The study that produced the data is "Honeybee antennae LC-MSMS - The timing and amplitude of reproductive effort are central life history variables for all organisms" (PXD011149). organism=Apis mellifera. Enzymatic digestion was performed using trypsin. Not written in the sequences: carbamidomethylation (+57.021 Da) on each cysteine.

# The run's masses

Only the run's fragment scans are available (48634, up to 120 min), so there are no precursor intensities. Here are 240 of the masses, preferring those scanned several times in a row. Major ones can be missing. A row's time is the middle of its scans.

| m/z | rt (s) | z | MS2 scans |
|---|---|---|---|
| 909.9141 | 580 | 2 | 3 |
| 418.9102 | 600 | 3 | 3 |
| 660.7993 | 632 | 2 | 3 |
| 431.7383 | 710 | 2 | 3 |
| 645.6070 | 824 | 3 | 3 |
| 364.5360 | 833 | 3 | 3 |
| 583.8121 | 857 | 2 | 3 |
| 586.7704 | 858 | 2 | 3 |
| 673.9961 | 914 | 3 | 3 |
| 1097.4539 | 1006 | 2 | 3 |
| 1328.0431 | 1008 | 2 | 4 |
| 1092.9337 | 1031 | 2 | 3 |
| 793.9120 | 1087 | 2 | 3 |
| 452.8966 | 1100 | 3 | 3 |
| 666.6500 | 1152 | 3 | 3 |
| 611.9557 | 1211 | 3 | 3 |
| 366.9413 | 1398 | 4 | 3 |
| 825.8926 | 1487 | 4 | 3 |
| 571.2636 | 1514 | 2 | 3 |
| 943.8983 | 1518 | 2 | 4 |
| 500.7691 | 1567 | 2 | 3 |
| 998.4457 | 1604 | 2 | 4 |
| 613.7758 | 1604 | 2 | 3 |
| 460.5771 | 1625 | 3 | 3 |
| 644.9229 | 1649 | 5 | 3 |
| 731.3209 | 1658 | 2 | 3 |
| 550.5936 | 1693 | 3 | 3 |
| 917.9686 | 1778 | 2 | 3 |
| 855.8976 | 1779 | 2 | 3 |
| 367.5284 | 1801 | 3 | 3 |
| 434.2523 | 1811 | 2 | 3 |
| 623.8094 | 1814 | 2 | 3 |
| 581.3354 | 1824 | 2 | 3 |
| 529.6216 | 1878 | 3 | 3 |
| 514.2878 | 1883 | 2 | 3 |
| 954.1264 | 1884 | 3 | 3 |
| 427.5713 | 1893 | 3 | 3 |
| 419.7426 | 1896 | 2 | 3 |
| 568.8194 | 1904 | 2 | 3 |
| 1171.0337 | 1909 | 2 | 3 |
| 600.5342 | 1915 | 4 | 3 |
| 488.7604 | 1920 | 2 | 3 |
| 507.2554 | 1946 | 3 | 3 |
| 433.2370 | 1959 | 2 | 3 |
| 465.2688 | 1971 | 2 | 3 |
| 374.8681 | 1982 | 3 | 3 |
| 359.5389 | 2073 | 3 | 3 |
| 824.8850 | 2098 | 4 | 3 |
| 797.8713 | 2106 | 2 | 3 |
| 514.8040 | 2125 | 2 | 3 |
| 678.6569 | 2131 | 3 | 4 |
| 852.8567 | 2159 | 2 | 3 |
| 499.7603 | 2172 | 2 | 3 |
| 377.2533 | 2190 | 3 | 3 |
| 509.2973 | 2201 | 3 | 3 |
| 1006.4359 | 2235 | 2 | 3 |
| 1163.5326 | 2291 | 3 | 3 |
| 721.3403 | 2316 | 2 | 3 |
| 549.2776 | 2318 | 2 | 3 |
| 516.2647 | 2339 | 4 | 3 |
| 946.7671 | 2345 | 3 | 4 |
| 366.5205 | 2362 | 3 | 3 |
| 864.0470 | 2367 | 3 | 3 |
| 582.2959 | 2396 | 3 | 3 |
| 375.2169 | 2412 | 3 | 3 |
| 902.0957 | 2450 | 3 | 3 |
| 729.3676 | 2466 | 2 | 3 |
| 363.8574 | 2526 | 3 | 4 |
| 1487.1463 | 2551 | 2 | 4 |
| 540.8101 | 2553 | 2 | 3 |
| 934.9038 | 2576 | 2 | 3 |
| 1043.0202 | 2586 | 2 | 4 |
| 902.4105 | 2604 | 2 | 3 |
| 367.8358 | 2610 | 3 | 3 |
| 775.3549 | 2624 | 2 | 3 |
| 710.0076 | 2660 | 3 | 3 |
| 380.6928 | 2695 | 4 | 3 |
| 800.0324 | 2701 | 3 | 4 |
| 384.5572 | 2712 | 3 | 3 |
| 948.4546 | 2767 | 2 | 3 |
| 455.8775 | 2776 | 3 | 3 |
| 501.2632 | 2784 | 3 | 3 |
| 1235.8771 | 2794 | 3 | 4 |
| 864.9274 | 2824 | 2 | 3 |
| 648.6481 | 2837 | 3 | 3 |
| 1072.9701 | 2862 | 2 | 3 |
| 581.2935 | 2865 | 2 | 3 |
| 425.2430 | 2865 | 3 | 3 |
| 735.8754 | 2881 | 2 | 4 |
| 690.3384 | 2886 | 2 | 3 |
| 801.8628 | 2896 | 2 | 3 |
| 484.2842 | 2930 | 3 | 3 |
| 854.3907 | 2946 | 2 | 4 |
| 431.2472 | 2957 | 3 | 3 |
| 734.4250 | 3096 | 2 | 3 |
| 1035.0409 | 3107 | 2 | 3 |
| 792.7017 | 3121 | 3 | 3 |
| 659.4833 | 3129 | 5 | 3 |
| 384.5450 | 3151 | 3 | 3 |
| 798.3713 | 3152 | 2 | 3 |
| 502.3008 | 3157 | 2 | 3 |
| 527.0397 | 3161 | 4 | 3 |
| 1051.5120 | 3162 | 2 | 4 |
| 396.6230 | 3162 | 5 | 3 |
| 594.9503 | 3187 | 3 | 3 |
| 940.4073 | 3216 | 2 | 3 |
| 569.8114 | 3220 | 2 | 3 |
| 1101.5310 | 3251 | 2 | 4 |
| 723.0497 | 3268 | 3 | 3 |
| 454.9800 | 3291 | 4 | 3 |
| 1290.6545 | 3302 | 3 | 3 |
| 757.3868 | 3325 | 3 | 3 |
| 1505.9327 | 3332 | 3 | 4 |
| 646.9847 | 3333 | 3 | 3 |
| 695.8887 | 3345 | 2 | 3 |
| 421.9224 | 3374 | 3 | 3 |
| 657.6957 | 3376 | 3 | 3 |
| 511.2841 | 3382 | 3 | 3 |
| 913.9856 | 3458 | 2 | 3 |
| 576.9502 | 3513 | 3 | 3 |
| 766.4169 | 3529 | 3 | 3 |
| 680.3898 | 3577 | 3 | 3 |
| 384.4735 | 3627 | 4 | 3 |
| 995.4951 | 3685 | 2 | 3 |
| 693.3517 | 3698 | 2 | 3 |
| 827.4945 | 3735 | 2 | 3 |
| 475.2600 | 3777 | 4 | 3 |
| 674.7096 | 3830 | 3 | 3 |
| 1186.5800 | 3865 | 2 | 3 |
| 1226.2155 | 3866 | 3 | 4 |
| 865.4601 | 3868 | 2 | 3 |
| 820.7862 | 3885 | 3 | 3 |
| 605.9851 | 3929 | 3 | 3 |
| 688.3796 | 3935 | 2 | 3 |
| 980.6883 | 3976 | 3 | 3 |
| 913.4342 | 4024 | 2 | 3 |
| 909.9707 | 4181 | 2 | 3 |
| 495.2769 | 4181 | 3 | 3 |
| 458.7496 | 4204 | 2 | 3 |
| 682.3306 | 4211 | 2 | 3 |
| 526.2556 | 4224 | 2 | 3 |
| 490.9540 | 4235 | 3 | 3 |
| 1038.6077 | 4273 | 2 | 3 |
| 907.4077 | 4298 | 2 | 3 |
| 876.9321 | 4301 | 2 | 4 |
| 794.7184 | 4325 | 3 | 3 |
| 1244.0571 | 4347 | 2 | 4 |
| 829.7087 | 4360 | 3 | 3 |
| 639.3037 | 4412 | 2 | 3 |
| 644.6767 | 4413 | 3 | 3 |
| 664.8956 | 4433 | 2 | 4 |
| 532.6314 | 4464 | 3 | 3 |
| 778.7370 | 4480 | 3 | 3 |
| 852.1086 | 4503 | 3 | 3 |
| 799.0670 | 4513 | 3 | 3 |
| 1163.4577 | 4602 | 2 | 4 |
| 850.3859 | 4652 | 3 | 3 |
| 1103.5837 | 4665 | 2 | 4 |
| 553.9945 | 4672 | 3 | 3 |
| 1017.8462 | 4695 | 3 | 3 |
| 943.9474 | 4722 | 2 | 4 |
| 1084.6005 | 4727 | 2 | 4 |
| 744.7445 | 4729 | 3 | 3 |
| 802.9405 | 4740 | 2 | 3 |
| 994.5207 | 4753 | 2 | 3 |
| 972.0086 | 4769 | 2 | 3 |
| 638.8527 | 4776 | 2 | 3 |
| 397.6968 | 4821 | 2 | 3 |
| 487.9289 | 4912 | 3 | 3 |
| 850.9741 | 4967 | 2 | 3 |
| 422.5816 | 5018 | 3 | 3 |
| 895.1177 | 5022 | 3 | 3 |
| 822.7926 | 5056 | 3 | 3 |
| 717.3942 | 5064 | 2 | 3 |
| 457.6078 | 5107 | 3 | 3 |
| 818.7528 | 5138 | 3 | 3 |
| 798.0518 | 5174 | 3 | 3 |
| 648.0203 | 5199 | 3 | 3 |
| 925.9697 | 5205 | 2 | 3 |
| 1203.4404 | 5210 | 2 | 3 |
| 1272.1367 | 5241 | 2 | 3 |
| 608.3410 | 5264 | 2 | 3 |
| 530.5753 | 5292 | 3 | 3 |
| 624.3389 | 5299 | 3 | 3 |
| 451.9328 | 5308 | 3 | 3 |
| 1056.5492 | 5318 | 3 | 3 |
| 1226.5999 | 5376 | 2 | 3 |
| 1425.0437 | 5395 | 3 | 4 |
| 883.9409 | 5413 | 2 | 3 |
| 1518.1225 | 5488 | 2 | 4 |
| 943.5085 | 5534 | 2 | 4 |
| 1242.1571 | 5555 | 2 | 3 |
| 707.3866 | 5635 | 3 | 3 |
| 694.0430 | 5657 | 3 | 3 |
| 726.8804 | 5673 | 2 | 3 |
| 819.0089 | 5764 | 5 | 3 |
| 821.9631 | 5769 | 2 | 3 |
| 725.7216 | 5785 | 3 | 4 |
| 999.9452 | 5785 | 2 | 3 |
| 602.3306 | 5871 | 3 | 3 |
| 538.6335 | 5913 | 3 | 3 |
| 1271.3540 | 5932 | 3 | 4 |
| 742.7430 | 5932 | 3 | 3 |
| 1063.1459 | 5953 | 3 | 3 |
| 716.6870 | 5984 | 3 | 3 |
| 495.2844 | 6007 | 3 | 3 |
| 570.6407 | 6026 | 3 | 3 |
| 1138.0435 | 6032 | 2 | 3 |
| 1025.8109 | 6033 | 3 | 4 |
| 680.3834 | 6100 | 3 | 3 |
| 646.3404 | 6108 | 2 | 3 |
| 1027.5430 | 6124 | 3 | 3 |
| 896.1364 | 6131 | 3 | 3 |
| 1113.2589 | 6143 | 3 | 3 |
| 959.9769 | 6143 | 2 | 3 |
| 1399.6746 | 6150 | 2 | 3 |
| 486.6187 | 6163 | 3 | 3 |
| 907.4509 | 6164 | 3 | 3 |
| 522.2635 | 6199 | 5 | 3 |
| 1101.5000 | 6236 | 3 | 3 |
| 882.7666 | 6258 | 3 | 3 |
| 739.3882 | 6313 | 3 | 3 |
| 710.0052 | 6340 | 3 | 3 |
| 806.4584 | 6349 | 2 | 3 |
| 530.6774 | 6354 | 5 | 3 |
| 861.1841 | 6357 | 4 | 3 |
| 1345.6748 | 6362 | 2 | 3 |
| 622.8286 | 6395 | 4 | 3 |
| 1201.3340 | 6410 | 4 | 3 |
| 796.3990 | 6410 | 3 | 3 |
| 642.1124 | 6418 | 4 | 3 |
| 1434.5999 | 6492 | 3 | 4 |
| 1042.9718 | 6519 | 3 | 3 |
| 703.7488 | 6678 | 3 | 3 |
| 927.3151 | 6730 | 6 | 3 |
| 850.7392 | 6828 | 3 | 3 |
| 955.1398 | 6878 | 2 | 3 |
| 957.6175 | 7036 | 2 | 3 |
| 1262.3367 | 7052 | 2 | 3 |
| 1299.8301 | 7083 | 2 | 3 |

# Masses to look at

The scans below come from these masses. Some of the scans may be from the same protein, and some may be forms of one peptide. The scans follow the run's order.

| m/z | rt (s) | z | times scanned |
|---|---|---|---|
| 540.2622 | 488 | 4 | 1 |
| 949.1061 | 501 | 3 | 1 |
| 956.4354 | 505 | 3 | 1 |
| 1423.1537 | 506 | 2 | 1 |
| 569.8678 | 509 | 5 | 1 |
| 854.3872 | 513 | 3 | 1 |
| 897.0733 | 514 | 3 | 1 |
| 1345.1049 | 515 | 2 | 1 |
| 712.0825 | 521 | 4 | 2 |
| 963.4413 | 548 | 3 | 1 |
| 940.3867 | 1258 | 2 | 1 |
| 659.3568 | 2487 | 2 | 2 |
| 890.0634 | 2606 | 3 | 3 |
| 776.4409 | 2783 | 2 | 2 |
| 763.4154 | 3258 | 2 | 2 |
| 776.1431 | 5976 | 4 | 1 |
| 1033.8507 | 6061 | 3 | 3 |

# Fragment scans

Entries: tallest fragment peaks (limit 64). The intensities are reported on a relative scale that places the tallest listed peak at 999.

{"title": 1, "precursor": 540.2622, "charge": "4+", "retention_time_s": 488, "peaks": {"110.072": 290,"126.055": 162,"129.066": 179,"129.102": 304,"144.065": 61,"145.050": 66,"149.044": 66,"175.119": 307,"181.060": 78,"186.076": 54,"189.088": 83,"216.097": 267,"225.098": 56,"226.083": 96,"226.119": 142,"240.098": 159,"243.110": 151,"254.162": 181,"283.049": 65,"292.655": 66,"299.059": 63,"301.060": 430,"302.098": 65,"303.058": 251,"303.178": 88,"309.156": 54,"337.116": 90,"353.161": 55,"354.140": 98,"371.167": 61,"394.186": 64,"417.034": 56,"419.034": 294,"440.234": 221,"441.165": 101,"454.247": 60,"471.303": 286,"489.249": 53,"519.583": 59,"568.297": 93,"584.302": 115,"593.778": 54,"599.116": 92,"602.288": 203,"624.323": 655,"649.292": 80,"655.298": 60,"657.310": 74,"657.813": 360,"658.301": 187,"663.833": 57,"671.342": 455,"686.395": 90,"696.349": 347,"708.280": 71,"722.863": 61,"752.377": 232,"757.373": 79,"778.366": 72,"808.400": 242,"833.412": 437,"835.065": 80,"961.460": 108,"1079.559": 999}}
Labelled peaks: y1 +R at 175.119 | y2 +Q at 303.178 | y3 +H at 440.234 | y4 +Q at 568.297 | y5 +Q at 696.349 | y6 +H at 833.412 | y7 +Q at 961.460 | y9²⁺ +NQ at 602.288 | y11²⁺ +LQ at 722.863 | b2 +SQ at 216.097 | y9-NH3²⁺ at 593.778 | y10-NH3²⁺ at 657.813 | y12-NH3²⁺ at 778.366 | b4-NH3 at 441.165 | QQN internal at 371.167 | immonium H at 110.072
Top candidate: SQQNQQLQNQQHQQHQR
Chance of being right: 99%
From: Protein lethal(2)essential for life (724449, A0A7M7G737)

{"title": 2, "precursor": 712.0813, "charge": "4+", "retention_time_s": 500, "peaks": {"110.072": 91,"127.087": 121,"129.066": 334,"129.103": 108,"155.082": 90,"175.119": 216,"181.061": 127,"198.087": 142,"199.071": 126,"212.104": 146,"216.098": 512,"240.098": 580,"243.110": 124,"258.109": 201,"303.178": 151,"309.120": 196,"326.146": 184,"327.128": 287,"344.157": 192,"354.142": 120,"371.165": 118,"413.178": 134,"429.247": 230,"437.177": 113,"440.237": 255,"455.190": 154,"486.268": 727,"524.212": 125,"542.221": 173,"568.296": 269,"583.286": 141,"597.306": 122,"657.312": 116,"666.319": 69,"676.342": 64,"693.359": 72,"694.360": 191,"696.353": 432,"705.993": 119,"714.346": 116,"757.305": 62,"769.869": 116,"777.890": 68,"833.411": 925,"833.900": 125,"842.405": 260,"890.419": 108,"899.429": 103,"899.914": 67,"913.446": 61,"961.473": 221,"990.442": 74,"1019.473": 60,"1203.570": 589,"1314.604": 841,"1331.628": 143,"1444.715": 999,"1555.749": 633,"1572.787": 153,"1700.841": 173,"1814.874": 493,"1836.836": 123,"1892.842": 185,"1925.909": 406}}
Against scan 1, this peptide measures about 687.28 Da heavier. Recurring here: that scan's y1, y2, y3, y4, y5, y6 and y7.
Labelled peaks: y1 +R at 175.119 | y2 +Q at 303.178 | y3 +H at 440.237 | y4 +Q at 568.296 | y5 +Q at 696.353 | y6 +H at 833.411 | y7 +Q at 961.473 | y9 +NQ at 1203.570 | y10 +Q at 1331.628 | y10²⁺ at 666.319 | y11 +L at 1444.715 | y12 +Q at 1572.787 | y13 +Q at 1700.841 | y14 +N at 1814.874 | b2 +EQ at 258.109 | y10-NH3 at 1314.604 | y11-NH3²⁺ at 714.346 | y12-NH3 at 1555.749 | y13-NH3²⁺ at 842.405 | y14-NH3²⁺ at 899.429 | y15-NH3 at 1925.909 | b2-H2O at 240.098 | b3-H2O at 327.128 | b4-H2O at 455.190 | b5-H2O at 542.221 | b7-H2O at 757.305 | QS-H2O internal at 198.087 | QS internal at 216.098 | QN internal at 243.110 | QSQ-H2O internal at 326.146 | QSQ internal at 344.157 | QQN internal at 371.165 | immonium H at 110.072
Top candidate: EQSQSQSQQNQQLQNQQHQQHQR
Chance of being right: 99%
From: Protein lethal(2)essential for life (724449, A0A7M7G737)

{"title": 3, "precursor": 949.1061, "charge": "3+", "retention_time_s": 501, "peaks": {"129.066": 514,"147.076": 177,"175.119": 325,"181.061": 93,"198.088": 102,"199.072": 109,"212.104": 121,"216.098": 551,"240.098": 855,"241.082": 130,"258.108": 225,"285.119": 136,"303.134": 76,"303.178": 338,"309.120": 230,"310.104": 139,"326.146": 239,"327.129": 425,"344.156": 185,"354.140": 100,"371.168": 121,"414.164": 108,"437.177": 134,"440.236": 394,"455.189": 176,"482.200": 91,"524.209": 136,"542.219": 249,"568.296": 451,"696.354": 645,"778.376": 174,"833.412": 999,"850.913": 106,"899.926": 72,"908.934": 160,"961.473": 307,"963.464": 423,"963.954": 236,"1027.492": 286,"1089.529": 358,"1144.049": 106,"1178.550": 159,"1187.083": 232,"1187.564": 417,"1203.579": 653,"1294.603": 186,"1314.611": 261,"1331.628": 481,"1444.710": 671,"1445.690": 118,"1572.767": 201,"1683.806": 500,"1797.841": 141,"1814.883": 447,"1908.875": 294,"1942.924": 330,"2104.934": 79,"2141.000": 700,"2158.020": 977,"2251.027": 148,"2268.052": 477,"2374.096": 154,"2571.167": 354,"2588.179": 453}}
The same neutral mass as scan 2, in a different charge state and at about the same time. Recurring here: that scan's y5, y6, y7, y9, y10, y11, y12 and y14.
Labelled peaks: y1 +R at 175.119 | y2 +Q at 303.178 | y3 +H at 440.236 | y4 +Q at 568.296 | y5 +Q at 696.354 | y6 +H at 833.412 | y7 +Q at 961.473 | y8 +Q at 1089.529 | y9 +N at 1203.579 | y10 +Q at 1331.628 | y11 +L at 1444.710 | y12 +Q at 1572.767 | y13²⁺ +Q at 850.913 | y14 +N at 1814.883 | y15 +Q at 1942.924 | y17 +SQ at 2158.020 | y21 at 2588.179 | y21²⁺ at 1294.603 | b2 +EQ at 258.108 | y10-NH3 at 1314.611 | y12-NH3²⁺ at 778.376 | y13-NH3 at 1683.806 | y14-NH3 at 1797.841 | y15-NH3²⁺ at 963.464 | y16-NH3²⁺ at 1027.492 | y17-NH3 at 2141.000 | y18-H2O at 2268.052 | y19-NH3²⁺ at 1178.550 | y21-NH3 at 2571.167 | b2-H2O at 240.098 | b2-NH3 at 241.082 | b3-H2O at 327.129 | b4-H2O at 455.189 | b5-H2O at 542.219 | QS-H2O internal at 198.088 | QS internal at 216.098 | QSQ-H2O internal at 326.146 | QSQ internal at 344.156 | QQN internal at 371.168
Top candidate: EQSQSQSQQNQQLQNQQHQQHQR
Chance of being right: 99%
From: Protein lethal(2)essential for life (724449, A0A7M7G737)

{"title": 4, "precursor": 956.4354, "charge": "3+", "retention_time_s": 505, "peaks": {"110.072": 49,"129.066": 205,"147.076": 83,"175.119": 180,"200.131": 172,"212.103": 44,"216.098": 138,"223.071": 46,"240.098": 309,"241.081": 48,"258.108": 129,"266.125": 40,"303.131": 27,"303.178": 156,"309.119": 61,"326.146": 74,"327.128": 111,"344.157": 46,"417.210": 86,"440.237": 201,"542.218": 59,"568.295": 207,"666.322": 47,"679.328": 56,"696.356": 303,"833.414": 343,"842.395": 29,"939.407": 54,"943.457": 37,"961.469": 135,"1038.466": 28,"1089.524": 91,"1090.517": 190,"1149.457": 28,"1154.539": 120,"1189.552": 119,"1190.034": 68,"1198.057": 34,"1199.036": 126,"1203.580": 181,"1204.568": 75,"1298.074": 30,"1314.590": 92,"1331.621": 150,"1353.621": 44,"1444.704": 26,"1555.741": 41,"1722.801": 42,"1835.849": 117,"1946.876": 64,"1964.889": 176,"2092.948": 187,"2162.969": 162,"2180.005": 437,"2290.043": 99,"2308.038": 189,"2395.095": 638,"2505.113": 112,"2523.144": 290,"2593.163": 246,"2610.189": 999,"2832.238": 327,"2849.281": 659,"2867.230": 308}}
Labelled peaks: none
Top candidate: not identified

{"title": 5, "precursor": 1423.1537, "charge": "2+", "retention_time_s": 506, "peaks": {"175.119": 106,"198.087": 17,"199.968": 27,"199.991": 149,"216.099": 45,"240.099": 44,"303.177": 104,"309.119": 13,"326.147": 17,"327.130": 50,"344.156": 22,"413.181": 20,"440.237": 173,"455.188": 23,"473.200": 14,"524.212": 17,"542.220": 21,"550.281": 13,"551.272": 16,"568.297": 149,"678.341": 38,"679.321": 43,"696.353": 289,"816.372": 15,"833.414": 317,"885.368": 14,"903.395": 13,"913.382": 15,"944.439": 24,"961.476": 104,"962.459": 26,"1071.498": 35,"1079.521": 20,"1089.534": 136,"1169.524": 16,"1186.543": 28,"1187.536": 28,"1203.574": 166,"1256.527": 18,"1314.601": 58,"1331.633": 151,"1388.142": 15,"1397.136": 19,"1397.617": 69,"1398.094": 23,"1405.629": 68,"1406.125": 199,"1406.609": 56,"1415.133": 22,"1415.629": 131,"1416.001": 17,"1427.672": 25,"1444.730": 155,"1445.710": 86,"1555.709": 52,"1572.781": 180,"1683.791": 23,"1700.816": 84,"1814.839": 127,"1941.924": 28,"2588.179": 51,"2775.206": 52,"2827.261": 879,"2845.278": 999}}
Same neutral mass as scan 2, in a different charge state and at about the same time. Shared peaks include scan 2's y5, y6, y7, y9, y10, y11, y12 and y13.
Labelled peaks: y1 +R at 175.119 | y2 +Q at 303.177 | y3 +H at 440.237 | y4 +Q at 568.297 | y5 +Q at 696.353 | y6 +H at 833.414 | y7 +Q at 961.476 | y8 +Q at 1089.534 | y9 +N at 1203.574 | y10 +Q at 1331.633 | y11 +L at 1444.730 | y12 +Q at 1572.781 | y13 +Q at 1700.816 | y17²⁺ at 1079.521 | y21 at 2588.179 | b4 at 473.200 | b8 at 903.395 | y4-NH3 at 551.272 | y5-NH3 at 679.321 | y7-NH3 at 944.439 | y9-NH3 at 1186.543 | y10-NH3 at 1314.601 | y13-NH3 at 1683.791 | b2-H2O at 240.099 | b3-H2O at 327.130 | b4-H2O at 455.188 | b5-H2O at 542.220 | b8-H2O at 885.368 | b11-NH3 at 1256.527 | QS-H2O internal at 198.087 | QS internal at 216.099 | QSQ-H2O internal at 326.147 | QSQ internal at 344.156 | y9-NH3 isotope at 1187.536
Top candidate: EQSQSQSQQNQQLQNQQHQQHQR
Chance of being right: 99%
From: Protein lethal(2)essential for life (724449, A0A7M7G737)

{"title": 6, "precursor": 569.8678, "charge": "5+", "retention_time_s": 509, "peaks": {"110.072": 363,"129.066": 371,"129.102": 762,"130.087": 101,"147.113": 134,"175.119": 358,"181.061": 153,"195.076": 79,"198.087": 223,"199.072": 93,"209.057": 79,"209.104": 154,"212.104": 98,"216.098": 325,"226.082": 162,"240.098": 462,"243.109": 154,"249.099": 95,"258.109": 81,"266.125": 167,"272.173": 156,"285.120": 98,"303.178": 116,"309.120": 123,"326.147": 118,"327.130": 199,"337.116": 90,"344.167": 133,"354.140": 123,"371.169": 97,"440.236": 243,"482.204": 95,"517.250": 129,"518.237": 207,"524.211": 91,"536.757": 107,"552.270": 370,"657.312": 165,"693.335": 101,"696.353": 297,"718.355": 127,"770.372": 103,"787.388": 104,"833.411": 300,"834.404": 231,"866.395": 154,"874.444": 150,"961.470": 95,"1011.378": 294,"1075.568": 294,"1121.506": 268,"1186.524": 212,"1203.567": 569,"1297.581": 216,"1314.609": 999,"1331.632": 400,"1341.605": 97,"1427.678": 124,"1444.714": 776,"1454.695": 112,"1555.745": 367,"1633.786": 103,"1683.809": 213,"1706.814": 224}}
Same neutral mass as scan 3, in a different charge state and at about the same time. Recurring here: that scan's y2, y3, y5, y6, y7, y9, y10 and y11.
Labelled peaks: y1 +R at 175.119 | y2 +Q at 303.178 | y3 +H at 440.236 | y5 +QQ at 696.353 | y6 +H at 833.411 | y7 +Q at 961.470 | y9 +NQ at 1203.567 | y10 +Q at 1331.632 | y11 +L at 1444.714 | b2 +EQ at 258.109 | y8-NH3²⁺ at 536.757 | y10-NH3 at 1314.609 | y11-NH3 at 1427.678 | y12-NH3 at 1555.745 | y13-NH3 at 1683.809 | b2-H2O at 240.098 | b3-H2O at 327.130 | QS-H2O internal at 198.087 | QS internal at 216.098 | QN internal at 243.109 | QH internal at 266.125 | QQN internal at 371.169 | immonium H at 110.072
Top candidate: EQSQSQSQQNQQLQNQQHQQHQR
Chance of being right: 99%
From: Protein lethal(2)essential for life (724449, A0A7M7G737)

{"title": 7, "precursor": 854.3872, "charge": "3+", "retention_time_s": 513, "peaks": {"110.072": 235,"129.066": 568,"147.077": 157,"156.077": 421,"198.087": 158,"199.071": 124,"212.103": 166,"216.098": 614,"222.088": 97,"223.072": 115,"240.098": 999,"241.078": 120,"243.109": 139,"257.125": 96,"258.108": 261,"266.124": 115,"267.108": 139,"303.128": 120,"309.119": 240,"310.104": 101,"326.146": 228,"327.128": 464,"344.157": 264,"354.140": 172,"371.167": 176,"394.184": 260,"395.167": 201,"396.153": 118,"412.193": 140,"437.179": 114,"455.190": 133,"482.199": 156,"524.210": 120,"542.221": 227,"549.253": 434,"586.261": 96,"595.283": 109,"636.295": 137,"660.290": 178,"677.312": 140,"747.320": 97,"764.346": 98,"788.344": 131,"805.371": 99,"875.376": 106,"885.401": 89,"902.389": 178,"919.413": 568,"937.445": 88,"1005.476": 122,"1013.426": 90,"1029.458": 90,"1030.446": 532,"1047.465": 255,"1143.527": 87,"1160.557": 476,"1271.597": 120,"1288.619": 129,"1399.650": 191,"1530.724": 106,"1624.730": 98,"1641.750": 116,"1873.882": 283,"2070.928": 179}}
Against scan 5, this peptide measures about 284.15 Da lighter. Shifted by that mass: scan 5's y5 to 412.193 (y3 here), y6 to 549.253 (y4 here), y7 to 677.312 (y5 here), y8 to 805.371 (y6 here), y9 to 919.413 (y7 here).
Labelled peaks: y1 +H at 156.077 | y3 +QQ at 412.193 | y4 +H at 549.253 | y5 +Q at 677.312 | y6 +Q at 805.371 | y7 +N at 919.413 | y8 +Q at 1047.465 | y9 +L at 1160.557 | y10 +Q at 1288.619 | y12 +NQ at 1530.724 | y15 +SQQ at 1873.882 | y15²⁺ at 937.445 | b2 +EQ at 258.108 | y2-H2O at 266.124 | y2-NH3 at 267.108 | y3-H2O at 394.184 | y3-NH3 at 395.167 | y3-NH3²⁺ at 198.087 | y5-NH3 at 660.290 | y6-NH3 at 788.344 | y7-NH3 at 902.389 | y8-NH3 at 1030.446 | y9-NH3 at 1143.527 | y10-NH3 at 1271.597 | y10-NH3²⁺ at 636.295 | y11-NH3 at 1399.650 | y13-NH3 at 1641.750 | y14-NH3²⁺ at 885.401 | y17-H2O at 2070.928 | b2-H2O at 240.098 | b2-NH3 at 241.078 | b3-H2O at 327.128 | b4-H2O at 455.190 | b5-H2O at 542.221 | b9-H2O at 1013.426 | b14-H2O at 1624.730 | QS internal at 216.098 | QN internal at 243.109 | QQ internal at 257.125 | SQS internal at 303.128 | QSQ-H2O internal at 326.146 | QSQ internal at 344.157 | QQN internal at 371.167 | immonium H at 110.072
Top candidate: EQSQSQSQQNQQLQNQQHQQH
Chance of being right: 99%
From: Protein lethal(2)essential for life (724449, A0A7M7G737)

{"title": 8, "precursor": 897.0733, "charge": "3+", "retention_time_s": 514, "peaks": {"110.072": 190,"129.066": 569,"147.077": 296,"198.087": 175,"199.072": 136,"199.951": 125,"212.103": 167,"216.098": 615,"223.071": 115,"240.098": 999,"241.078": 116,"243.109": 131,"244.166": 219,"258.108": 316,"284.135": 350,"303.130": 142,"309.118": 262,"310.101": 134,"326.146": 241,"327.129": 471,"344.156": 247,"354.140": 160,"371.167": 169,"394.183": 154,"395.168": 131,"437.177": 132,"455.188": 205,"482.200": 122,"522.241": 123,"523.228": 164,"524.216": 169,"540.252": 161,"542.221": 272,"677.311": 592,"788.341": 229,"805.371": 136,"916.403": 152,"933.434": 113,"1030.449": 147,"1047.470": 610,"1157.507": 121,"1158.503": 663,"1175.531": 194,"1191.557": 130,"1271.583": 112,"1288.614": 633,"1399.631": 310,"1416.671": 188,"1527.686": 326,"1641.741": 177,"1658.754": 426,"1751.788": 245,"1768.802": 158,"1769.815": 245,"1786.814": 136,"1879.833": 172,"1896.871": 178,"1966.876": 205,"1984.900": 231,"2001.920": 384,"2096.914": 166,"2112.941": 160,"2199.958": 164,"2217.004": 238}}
Against scan 7, this peptide measures about 128.06 Da heavier. Shared peaks include that scan's b2. Moved by the same mass: scan 7's y1 to 284.135 (y2 here), y3 to 540.252 (y4 here), y4 to 677.311 (y5 here), y5 to 805.371 (y6 here), y6 to 933.434 (y7 here).
Labelled peaks: y1 +Q at 147.077 | y2 +H at 284.135 | y4 +QQ at 540.252 | y5 +H at 677.311 | y6 +Q at 805.371 | y7 +Q at 933.434 | y8 +N at 1047.470 | y9 +Q at 1175.531 | y10 +L at 1288.614 | y11 +Q at 1416.671 | y16 at 2001.920 | y18 +SQ at 2217.004 | b2 +EQ at 258.108 | y1-H2O at 129.066 | y3-H2O at 394.183 | y3-NH3 at 395.168 | y3-NH3²⁺ at 198.087 | y4-H2O at 522.241 | y4-NH3 at 523.228 | y6-NH3 at 788.341 | y7-NH3 at 916.403 | y8-NH3 at 1030.449 | y9-NH3 at 1158.503 | y10-NH3 at 1271.583 | y13-NH3 at 1641.741 | y14-NH3 at 1769.815 | y16-NH3 at 1984.900 | y17-NH3 at 2112.941 | b2-H2O at 240.098 | b3-H2O at 327.129 | b4-H2O at 455.188 | b5-H2O at 542.221 | QS internal at 216.098 | QN internal at 243.109 | SQS internal at 303.130 | QSQ-H2O internal at 326.146 | QSQ internal at 344.156 | QQN internal at 371.167 | immonium H at 110.072
Top candidate: EQSQSQSQQNQQLQNQQHQQHQ
Chance of being right: 99%
From: Protein lethal(2)essential for life (724449, A0A7M7G737)

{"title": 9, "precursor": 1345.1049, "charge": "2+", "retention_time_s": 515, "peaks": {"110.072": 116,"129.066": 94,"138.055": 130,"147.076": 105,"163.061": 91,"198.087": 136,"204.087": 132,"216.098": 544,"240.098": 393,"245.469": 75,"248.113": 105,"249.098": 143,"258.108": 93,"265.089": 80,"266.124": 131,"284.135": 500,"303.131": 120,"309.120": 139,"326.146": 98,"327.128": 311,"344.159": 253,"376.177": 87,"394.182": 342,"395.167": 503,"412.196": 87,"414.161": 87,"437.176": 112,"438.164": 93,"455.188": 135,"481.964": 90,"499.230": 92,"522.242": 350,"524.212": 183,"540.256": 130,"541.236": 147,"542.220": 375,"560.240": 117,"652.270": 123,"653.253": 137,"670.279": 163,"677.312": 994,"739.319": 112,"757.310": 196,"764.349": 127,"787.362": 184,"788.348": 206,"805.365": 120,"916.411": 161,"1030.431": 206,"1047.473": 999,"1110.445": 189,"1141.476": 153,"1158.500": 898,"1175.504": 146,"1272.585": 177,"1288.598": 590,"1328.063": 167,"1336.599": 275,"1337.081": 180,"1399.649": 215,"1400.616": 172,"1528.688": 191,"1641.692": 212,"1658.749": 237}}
Same neutral mass as scan 8, at another charge and at about the same time. Recurring here: scan 8's b2, y1, y2, y4, y5, y6, y8 and y10.
Labelled peaks: y1 +Q at 147.076 | y2 +H at 284.135 | y3 +Q at 412.196 | y4 +Q at 540.256 | y5 +H at 677.312 | y6 +Q at 805.365 | y8 +NQ at 1047.473 | y10 +LQ at 1288.598 | y13 +NQQ at 1658.749 | b2 +EQ at 258.108 | b5 +SQS at 560.240 | y1-H2O at 129.066 | y2-H2O at 266.124 | y3-H2O at 394.182 | y3-NH3 at 395.167 | y4-H2O at 522.242 | y6-NH3 at 788.348 | y7-NH3 at 916.411 | y8-NH3 at 1030.431 | y9-NH3 at 1158.500 | y11-NH3 at 1399.649 | y12-NH3²⁺ at 764.349 | b2-H2O at 240.098 | b3-H2O at 327.128 | b4-H2O at 455.188 | b5-H2O at 542.220 | b6-H2O at 670.279 | b7-H2O at 757.310 | prec-NH3²⁺ at 1336.599 | QS-H2O internal at 198.087 | QS internal at 216.098 | SQS internal at 303.131 | QSQ-H2O internal at 326.146 | QSQ internal at 344.159 | QQNQ internal at 499.230 | immonium H at 110.072
Top candidate: EQSQSQSQQNQQLQNQQHQQHQ
Chance of being right: 99%
From: Protein lethal(2)essential for life (724449, A0A7M7G737)

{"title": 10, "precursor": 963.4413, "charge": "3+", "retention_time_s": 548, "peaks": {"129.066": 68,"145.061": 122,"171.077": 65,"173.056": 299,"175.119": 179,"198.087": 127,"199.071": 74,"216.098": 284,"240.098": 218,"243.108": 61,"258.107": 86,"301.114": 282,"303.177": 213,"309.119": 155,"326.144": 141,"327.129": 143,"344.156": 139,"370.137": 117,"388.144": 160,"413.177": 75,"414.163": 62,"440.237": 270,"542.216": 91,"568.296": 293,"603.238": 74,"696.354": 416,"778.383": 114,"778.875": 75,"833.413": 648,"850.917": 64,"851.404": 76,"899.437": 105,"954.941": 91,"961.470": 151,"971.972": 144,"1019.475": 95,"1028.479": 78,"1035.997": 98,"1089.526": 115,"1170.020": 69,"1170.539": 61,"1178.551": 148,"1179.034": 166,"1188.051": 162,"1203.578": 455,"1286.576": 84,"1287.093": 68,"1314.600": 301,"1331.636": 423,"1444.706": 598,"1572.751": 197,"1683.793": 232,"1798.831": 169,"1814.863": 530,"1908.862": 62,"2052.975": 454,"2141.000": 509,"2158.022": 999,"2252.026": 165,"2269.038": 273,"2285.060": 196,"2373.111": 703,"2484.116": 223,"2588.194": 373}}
Relative to scan 6, the neutral mass is about 43.00 Da heavier. The peaks in common include scan 6's y2, y3, y5, y6, y7, y9, y10 and y11. Shifted by that mass: scan 6's b2 to 301.114.
Labelled peaks: y1 +R at 175.119 | y2 +Q at 303.177 | y3 +H at 440.237 | y4 +Q at 568.296 | y5 +Q at 696.354 | y6 +H at 833.413 | y7 +Q at 961.470 | y8 +Q at 1089.526 | y9 +N at 1203.578 | y10 +Q at 1331.636 | y11 +L at 1444.706 | y13²⁺ +QQ at 850.917 | y14 +N at 1814.863 | y15²⁺ +Q at 971.972 | y16²⁺ +Q at 1035.997 | y17 +S at 2158.022 | y19 +SQ at 2373.111 | y21 +SQ at 2588.194 | b1 +[Carbamyl]-E at 173.056 | b2 +Q at 301.114 | b3 +S at 388.144 | b5 +QS at 603.238 | y10-NH3 at 1314.600 | y12-NH3²⁺ at 778.383 | y13-NH3 at 1683.793 | y14-NH3²⁺ at 899.437 | y17-NH3 at 2141.000 | y18-NH3 at 2269.038 | y19-NH3²⁺ at 1178.551 | y20-NH3 at 2484.116 | b3-H2O at 370.137 | a1 at 145.061 | QS-H2O internal at 198.087 | QS internal at 216.098 | QN internal at 243.108 | QSQ-H2O internal at 326.144 | QSQ internal at 344.156
Top candidate: [Carbamyl]-EQSQSQSQQNQQLQNQQHQQHQR
Chance of being right: 90%
From: Protein lethal(2)essential for life (724449, A0A7M7G737)

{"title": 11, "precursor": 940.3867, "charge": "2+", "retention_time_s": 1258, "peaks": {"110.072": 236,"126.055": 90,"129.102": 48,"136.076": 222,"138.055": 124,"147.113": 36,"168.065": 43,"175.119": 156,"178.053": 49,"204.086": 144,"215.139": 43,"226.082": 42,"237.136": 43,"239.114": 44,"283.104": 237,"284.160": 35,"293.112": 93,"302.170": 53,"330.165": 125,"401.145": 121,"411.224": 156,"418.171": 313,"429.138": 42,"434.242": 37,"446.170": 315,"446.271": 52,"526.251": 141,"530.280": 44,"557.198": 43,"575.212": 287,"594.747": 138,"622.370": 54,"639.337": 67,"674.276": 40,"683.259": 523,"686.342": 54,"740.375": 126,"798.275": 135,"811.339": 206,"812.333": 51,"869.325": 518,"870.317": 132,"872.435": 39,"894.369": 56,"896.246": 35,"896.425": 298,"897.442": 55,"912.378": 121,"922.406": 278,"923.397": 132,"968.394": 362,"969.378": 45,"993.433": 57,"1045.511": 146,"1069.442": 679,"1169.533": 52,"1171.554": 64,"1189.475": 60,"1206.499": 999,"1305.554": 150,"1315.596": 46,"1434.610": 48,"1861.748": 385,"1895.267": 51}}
Labelled peaks: y1 +R at 175.119 | y5 at 683.259 | y6 +D at 798.275 | y7 +A at 869.325 | y8 +V at 968.394 | y9 +T at 1069.442 | y10 +H at 1206.499 | y11 +V at 1305.554 | y12 +E at 1434.610 | b2 +[Gln->pyro-Glu]-QN at 226.082 | b3 +G at 283.104 | b4 +Y at 446.170 | b5 +E at 575.212 | b6 +V at 674.276 | b7 +H at 811.339 | b8 +T at 912.378 | y10-NH3 at 1189.475 | y10-H2O²⁺ at 594.747 | b4-NH3 at 429.138 | b5-H2O at 557.198 | b8-H2O at 894.369 | b9-H2O at 993.433 | a4 at 418.171 | VH internal at 237.136 | HT internal at 239.114 | YE internal at 293.112 | immonium H at 110.072 | immonium Y at 136.076
Top candidate: [Gln->pyro-Glu]-QNGYEVHTVADCCTSR
Chance of being right: 99%
From: Isochorismatase domain-containing protein 1 (410420, A0A7M7TF65)

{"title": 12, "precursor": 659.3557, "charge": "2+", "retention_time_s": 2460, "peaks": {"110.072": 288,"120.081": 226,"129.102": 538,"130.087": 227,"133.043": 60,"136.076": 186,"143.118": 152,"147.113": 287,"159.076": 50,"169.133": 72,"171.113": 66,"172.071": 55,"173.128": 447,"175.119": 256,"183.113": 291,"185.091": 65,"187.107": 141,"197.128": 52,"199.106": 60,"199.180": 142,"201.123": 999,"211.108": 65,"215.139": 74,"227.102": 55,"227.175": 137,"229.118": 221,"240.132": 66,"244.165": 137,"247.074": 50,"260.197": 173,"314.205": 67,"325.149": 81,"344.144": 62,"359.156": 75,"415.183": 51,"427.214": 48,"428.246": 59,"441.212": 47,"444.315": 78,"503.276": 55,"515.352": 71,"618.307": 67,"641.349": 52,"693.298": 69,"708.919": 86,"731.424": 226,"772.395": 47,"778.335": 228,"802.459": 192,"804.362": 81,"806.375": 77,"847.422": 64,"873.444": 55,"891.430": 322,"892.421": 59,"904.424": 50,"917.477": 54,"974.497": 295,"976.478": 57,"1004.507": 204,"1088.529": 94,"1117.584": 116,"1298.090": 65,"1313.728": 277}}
Labelled peaks: y1 +K at 147.113 | y4 +VQE at 503.276 | y5 +D at 618.307 | y6 +C at 778.335 | y7 +I at 891.430 | y8 +L at 1004.507 | y9 +L at 1117.584 | b2 +TV at 201.123 | b3 +L at 314.205 | y1-H2O at 129.102 | y1-NH3 at 130.087 | b2-H2O at 183.113 | a2 at 173.128 | immonium C(cam) at 133.043
Top candidate: TVLLICDVQEK
Chance of being right: 99%
From: Isochorismatase domain-containing protein 1 (410420, A0A7M7TF65)
Probable co-eluting peptide: EVNGDASEAALLK (2+), giving b2 at 229.118 | y2 at 260.197 | y4 at 444.315 | y5 at 515.352 | y7 at 731.424 | y8 at 802.459

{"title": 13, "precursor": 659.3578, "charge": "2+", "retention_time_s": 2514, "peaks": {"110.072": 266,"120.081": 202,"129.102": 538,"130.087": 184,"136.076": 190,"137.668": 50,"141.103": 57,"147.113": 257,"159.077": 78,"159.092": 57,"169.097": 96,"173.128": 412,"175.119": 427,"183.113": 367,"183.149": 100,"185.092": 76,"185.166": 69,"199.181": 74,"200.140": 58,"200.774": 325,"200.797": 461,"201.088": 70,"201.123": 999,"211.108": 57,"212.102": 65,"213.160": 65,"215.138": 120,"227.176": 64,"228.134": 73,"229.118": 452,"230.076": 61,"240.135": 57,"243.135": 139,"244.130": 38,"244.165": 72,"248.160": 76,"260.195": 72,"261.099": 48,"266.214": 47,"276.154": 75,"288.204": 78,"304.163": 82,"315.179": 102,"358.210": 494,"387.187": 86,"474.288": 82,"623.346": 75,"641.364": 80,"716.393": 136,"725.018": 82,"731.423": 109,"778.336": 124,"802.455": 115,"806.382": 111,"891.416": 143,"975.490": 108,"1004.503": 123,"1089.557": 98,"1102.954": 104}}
The same precursor as scan 12. Recurring here: that scan's b2, y1, y6, y7 and y8.
Labelled peaks: y1 +K at 147.113 | y2 +E at 276.154 | y6 at 778.336 | y7 +I at 891.416 | y8 +L at 1004.503 | b2 +TV at 201.123 | y1-H2O at 129.102 | y1-NH3 at 130.087 | y3-NH3 at 387.187 | b2-H2O at 183.113 | a2 at 173.128
Top candidate: TVLLICDVQEK
Chance of being right: 99%
From: Isochorismatase domain-containing protein 1 (410420, A0A7M7TF65)

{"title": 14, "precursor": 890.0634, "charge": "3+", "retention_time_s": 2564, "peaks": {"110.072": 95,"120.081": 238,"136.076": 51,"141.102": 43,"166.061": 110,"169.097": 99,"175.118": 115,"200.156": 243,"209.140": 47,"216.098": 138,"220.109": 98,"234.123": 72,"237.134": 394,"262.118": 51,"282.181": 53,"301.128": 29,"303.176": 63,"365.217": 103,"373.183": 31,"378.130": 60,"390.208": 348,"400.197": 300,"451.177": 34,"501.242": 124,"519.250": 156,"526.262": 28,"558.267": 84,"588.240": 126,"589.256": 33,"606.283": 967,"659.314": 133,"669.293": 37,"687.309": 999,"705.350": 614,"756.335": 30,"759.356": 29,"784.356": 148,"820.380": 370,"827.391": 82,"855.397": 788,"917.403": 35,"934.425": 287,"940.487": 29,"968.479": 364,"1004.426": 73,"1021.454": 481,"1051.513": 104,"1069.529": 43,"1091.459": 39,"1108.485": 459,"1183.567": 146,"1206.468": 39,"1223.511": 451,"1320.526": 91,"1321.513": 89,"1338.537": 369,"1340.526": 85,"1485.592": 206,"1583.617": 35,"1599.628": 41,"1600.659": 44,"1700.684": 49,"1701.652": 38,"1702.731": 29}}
Labelled peaks: y1 +R at 175.118 | y2 +Q at 303.176 | y3 +S at 390.208 | y4 +E at 519.250 | y5 +S at 606.283 | y6 +V at 705.350 | y7 +D at 820.380 | y8 +N at 934.425 | y9 +S at 1021.454 | y10 +S at 1108.485 | y11 +D at 1223.511 | y12 +D at 1338.537 | y13 +F at 1485.592 | y15 +TN at 1700.684 | b2 +VH at 237.134 | b3 +Y at 400.197 | b4 +T at 501.242 | b5 +G at 558.267 | b6 +E at 687.309 | b7 +P at 784.356 | b8 +A at 855.397 | b9 +L at 968.479 | b10 +T at 1069.529 | b11 +N at 1183.567 | y3-NH3 at 373.183 | y5-NH3 at 589.256 | y9-NH3 at 1004.426 | y10-NH3 at 1091.459 | y12-H2O at 1320.526 | y12-NH3 at 1321.513 | b6-H2O at 669.293 | b10-H2O at 1051.513 | b10-H2O²⁺ at 526.262 | a2 at 209.140 | a6 at 659.314 | a9 at 940.487 | PA-CO internal at 141.102 | PA internal at 169.097 | TN internal at 216.098 | NF-CO internal at 234.123 | NF internal at 262.118 | PAL internal at 282.181 | HY internal at 301.128 | FDD internal at 378.130 | YTGE internal at 451.177 | immonium H at 110.072 | immonium F at 120.081 | immonium Y at 136.076
Top candidate: VHYTGEPALTNFDDSSNDVSESQR
Chance of being right: 99%
From: Protein lethal(2)essential for life (724449, A0A7M7G737)

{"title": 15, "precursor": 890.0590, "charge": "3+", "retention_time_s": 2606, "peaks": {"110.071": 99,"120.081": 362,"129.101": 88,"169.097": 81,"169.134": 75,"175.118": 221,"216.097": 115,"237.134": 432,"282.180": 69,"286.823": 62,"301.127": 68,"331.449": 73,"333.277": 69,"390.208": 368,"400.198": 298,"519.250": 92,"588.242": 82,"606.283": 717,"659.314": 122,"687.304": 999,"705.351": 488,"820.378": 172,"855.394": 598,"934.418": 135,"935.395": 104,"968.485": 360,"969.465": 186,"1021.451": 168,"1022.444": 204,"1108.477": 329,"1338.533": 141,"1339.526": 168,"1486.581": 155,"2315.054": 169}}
Same precursor as scan 14. The peaks in common include scan 14's y4, y5, y6, y7, y8, y9, y10 and y12.
Labelled peaks: y1 +R at 175.118 | y3 +SQ at 390.208 | y4 +E at 519.250 | y5 +S at 606.283 | y6 +V at 705.351 | y7 +D at 820.378 | y8 +N at 934.418 | y9 +S at 1021.451 | y10 +S at 1108.477 | y12 +DD at 1338.533 | b2 +VH at 237.134 | b3 +Y at 400.198 | b6 +TGE at 687.304 | b8 +PA at 855.394 | b9 +L at 968.485 | a6 at 659.314 | PA internal at 169.097 | TN internal at 216.097 | PAL internal at 282.180 | HY internal at 301.127 | immonium H at 110.071 | immonium F at 120.081 | y12 isotope at 1339.526
Top candidate: VHYTGEPALTNFDDSSNDVSESQR
Chance of being right: 90%
From: Protein lethal(2)essential for life (724449, A0A7M7G737)

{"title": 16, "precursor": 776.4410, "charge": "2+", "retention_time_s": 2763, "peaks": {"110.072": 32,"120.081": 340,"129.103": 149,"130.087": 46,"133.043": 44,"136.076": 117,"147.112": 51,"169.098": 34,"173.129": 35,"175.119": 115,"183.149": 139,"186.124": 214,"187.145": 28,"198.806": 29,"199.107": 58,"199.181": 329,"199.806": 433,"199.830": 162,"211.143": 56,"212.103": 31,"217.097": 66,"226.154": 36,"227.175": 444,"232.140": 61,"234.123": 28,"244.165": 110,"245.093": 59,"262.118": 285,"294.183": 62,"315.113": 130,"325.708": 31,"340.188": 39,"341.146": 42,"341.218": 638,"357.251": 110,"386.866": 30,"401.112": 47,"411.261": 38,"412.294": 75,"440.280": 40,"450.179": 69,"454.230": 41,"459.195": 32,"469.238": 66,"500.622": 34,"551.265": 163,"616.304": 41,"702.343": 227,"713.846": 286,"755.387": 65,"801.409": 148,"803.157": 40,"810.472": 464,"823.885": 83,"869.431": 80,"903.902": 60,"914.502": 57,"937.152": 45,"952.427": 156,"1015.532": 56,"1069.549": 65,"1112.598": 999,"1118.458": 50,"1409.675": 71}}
Labelled peaks: y1 +K at 147.112 | y2 +P at 244.165 | y6 at 702.343 | y7 +V at 801.409 | y8 +I at 914.502 | y9 +T at 1015.532 | y10 +P at 1112.598 | b2 +LL at 227.175 | b3 +N at 341.218 | b4 +V at 440.280 | y1-H2O at 129.103 | y1-NH3 at 130.087 | y2-H2O at 226.154 | y4-NH3 at 469.238 | a2 at 199.181 | a4 at 412.294 | VPTI internal at 411.261
Top candidate: LLNVPTIVSEQNPK
Chance of being right: 99%
From: Isochorismatase domain-containing protein 1 (410420, A0A7M7TF65)

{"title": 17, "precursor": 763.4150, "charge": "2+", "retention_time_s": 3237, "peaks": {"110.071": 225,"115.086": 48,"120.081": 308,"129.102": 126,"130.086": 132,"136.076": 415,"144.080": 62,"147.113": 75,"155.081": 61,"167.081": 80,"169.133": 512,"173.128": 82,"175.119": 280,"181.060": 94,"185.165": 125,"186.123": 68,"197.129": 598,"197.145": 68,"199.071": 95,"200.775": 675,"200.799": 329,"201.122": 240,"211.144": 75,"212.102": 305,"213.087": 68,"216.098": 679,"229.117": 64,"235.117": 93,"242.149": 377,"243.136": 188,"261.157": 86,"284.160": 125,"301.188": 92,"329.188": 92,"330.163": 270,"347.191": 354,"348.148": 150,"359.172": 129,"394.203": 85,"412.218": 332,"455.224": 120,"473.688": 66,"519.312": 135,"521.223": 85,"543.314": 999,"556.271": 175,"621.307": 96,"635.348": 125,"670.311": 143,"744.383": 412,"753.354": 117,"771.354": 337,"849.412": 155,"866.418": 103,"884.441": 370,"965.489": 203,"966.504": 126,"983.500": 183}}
Labelled peaks: y3 +SQL at 347.191 | y5 +PV at 543.314 | b5 at 556.271 | b7 +TN at 771.354 | b8 +L at 884.441 | b9 +V at 983.500 | y2-H2O at 242.149 | y2-NH3 at 243.136 | y3-H2O at 329.188 | y3-NH3 at 330.163 | b7-H2O at 753.354 | b8-H2O at 866.418 | b9-H2O at 965.489 | b9-NH3 at 966.504 | PVS internal at 284.160 | PVSQ internal at 412.218 | PTQQ internal at 455.224 | PTQQTN internal at 670.311
Top candidate: TPTQQTNLVPVSQL
Chance of being right: 90%
From: Isochorismatase domain-containing protein 1 (410420, A0A7M7TF65)

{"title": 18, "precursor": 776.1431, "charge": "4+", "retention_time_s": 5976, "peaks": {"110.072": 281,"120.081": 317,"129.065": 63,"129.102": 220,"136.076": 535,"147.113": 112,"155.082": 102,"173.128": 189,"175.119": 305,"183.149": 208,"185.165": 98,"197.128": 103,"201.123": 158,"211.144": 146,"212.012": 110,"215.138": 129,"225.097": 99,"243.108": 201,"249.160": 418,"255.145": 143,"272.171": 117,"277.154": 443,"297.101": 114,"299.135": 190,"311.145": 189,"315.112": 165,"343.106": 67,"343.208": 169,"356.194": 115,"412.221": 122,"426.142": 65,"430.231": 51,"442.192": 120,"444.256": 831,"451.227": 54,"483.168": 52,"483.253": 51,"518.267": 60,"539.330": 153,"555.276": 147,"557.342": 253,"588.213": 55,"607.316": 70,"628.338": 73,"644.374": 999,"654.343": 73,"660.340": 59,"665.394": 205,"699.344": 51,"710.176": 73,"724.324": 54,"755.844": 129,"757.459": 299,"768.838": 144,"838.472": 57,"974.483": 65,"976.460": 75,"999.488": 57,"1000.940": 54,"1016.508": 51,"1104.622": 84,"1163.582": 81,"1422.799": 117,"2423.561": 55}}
Labelled peaks: y1 +R at 175.119 | y2 +P at 272.171 | y3 +A at 343.208 | y4 +T at 444.256 | y5 +I at 557.342 | y6 +S at 644.374 | y7 +L at 757.459 | b2 +YI at 277.154 | y2-NH3 at 255.145 | y5-H2O at 539.330 | a2 at 249.160 | LS-CO internal at 173.128 | VP internal at 197.128 | LS internal at 201.123 | IT internal at 215.138 | SH internal at 225.097 | NQ internal at 243.108 | INQ internal at 356.194 | VPSQ internal at 412.221 | PSQCD internal at 588.213 | immonium H at 110.072 | immonium Y at 136.076
Top candidate: YIVPSQCDINQVESHLSSDGILSITAPR via the M+2 peak
Chance of being right: 90%
From: Protein lethal(2)essential for life (724449, A0A7M7G737)

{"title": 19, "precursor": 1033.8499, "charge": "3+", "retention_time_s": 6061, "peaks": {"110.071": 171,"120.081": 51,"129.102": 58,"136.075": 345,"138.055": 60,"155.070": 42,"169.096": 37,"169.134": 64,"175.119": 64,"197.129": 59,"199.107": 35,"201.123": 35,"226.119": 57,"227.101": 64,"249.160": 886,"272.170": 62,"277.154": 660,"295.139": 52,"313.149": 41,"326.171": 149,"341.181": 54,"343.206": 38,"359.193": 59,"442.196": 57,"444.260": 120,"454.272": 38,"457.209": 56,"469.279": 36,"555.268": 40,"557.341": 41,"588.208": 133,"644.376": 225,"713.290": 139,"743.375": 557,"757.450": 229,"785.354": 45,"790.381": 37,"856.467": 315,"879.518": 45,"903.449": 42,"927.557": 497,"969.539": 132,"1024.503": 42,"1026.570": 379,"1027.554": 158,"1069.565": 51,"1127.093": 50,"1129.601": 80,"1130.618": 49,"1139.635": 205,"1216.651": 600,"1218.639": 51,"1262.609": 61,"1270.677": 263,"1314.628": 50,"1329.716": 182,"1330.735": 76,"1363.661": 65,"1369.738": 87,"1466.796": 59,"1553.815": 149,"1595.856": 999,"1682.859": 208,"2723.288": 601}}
Labelled peaks: y1 +R at 175.119 | y2 +P at 272.170 | y3 +A at 343.206 | y4 +T at 444.260 | y5 +I at 557.341 | y6 +S at 644.376 | y7 +L at 757.450 | y9 +GI at 927.557 | y11 +SD at 1129.601 | y12 +S at 1216.651 | y13 +L at 1329.716 | y14 +H at 1466.796 | y15 +S at 1553.815 | y16 +E at 1682.859 | b2 +YI at 277.154 | a2 at 249.160 | AP internal at 169.096 | VP-CO internal at 169.134 | VP internal at 197.129 | LS internal at 201.123 | PSQ-H2O internal at 295.139 | PSQ internal at 313.149 | PSQCD internal at 588.208 | immonium H at 110.071 | immonium Y at 136.075
Top candidate: YIVPSQCDINQVESHLSSDGILSITAPR
Chance of being right: 99%
From: Protein lethal(2)essential for life (724449, A0A7M7G737)

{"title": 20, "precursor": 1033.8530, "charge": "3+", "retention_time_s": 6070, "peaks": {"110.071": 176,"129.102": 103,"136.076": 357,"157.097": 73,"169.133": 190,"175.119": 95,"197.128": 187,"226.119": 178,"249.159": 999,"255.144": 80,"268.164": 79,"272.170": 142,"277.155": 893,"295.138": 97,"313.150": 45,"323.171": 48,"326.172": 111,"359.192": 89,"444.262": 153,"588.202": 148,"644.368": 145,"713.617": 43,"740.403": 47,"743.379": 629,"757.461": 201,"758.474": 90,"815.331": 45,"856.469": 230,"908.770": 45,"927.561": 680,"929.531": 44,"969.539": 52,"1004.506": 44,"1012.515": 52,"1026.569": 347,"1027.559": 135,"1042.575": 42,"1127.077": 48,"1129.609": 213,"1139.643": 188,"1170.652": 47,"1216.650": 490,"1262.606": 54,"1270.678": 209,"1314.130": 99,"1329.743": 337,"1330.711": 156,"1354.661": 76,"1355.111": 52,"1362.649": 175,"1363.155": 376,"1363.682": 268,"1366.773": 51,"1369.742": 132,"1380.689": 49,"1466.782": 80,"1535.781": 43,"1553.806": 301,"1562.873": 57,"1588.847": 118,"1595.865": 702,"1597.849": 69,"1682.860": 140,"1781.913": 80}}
Same precursor as scan 19 and at about the same time. Shared peaks include scan 19's y7, y9, y11, y12, y13, y14, y15 and y16.
Labelled peaks: y1 +R at 175.119 | y2 +P at 272.170 | y4 +TA at 444.262 | y6 +SI at 644.368 | y7 +L at 757.461 | y9 +GI at 927.561 | y10 +D at 1042.575 | y11 +S at 1129.609 | y12 +S at 1216.650 | y13 +L at 1329.743 | y14 +H at 1466.782 | y15 +S at 1553.806 | y16 +E at 1682.860 | y17 +V at 1781.913 | y19²⁺ +NQ at 1012.515 | y24²⁺ at 1314.130 | y25²⁺ +P at 1362.649 | y25³⁺ at 908.770 | b2 +YI at 277.155 | y2-NH3 at 255.144 | y15-H2O at 1535.781 | a2 at 249.159 | VP-CO internal at 169.133 | VP internal at 197.128 | PSQ-H2O internal at 295.138 | PSQ internal at 313.150 | PSQCD internal at 588.202 | immonium H at 110.071 | immonium Y at 136.076 | y25²⁺ isotope at 1363.155
Top candidate: YIVPSQCDINQVESHLSSDGILSITAPR
Chance of being right: 99%
From: Protein lethal(2)essential for life (724449, A0A7M7G737)

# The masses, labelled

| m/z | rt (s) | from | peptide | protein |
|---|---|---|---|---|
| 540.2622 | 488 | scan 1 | SQQNQQLQNQQHQQHQR | Protein lethal(2)essential for life (A0A7M7G737) |
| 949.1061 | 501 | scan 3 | EQSQSQSQQNQQLQNQQHQQHQR | Protein lethal(2)essential for life (A0A7M7G737) |
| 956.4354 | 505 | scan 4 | unknown | - |
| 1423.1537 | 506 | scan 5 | EQSQSQSQQNQQLQNQQHQQHQR | Protein lethal(2)essential for life (A0A7M7G737) |
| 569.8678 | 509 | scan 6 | EQSQSQSQQNQQLQNQQHQQHQR | Protein lethal(2)essential for life (A0A7M7G737) |
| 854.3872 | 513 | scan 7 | EQSQSQSQQNQQLQNQQHQQH | Protein lethal(2)essential for life (A0A7M7G737) |
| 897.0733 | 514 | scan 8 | EQSQSQSQQNQQLQNQQHQQHQ | Protein lethal(2)essential for life (A0A7M7G737) |
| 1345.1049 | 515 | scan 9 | EQSQSQSQQNQQLQNQQHQQHQ | Protein lethal(2)essential for life (A0A7M7G737) |
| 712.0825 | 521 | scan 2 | EQSQSQSQQNQQLQNQQHQQHQR | Protein lethal(2)essential for life (A0A7M7G737) |
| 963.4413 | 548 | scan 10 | [Carbamyl]-EQSQSQSQQNQQLQNQQHQQHQR | Protein lethal(2)essential for life (A0A7M7G737) |
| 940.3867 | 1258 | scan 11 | [Gln->pyro-Glu]-QNGYEVHTVADCCTSR | Isochorismatase domain-containing protein 1 (A0A7M7TF65) |
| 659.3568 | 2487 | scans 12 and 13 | TVLLICDVQEK | Isochorismatase domain-containing protein 1 (A0A7M7TF65) |
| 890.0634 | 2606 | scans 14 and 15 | VHYTGEPALTNFDDSSNDVSESQR | Protein lethal(2)essential for life (A0A7M7G737) |
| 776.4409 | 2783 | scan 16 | LLNVPTIVSEQNPK | Isochorismatase domain-containing protein 1 (A0A7M7TF65) |
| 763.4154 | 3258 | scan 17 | TPTQQTNLVPVSQL | Isochorismatase domain-containing protein 1 (A0A7M7TF65) |
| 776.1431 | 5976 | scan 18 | YIVPSQCDINQVESHLSSDGILSITAPR via the M+2 peak | Protein lethal(2)essential for life (A0A7M7G737) |
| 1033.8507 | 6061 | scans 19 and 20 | YIVPSQCDINQVESHLSSDGILSITAPR | Protein lethal(2)essential for life (A0A7M7G737) |

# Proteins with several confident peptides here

- Scans 1, 2, 3, 5, 6, 7, 8, 9, 10, 14, 15, 18, 19 and 20: 6 peptides of Protein lethal(2)essential for life (724449, A0A7M7G737). These scans cover residues 134-161, 176-199 and 207-229 of its 237 residues.
- Scans 11, 12, 13, 16 and 17: 4 peptides of Isochorismatase domain-containing protein 1 (410420, A0A7M7TF65). These scans cover residues 15-25, 49-62, 128-143 and 190-203 of its 203 residues.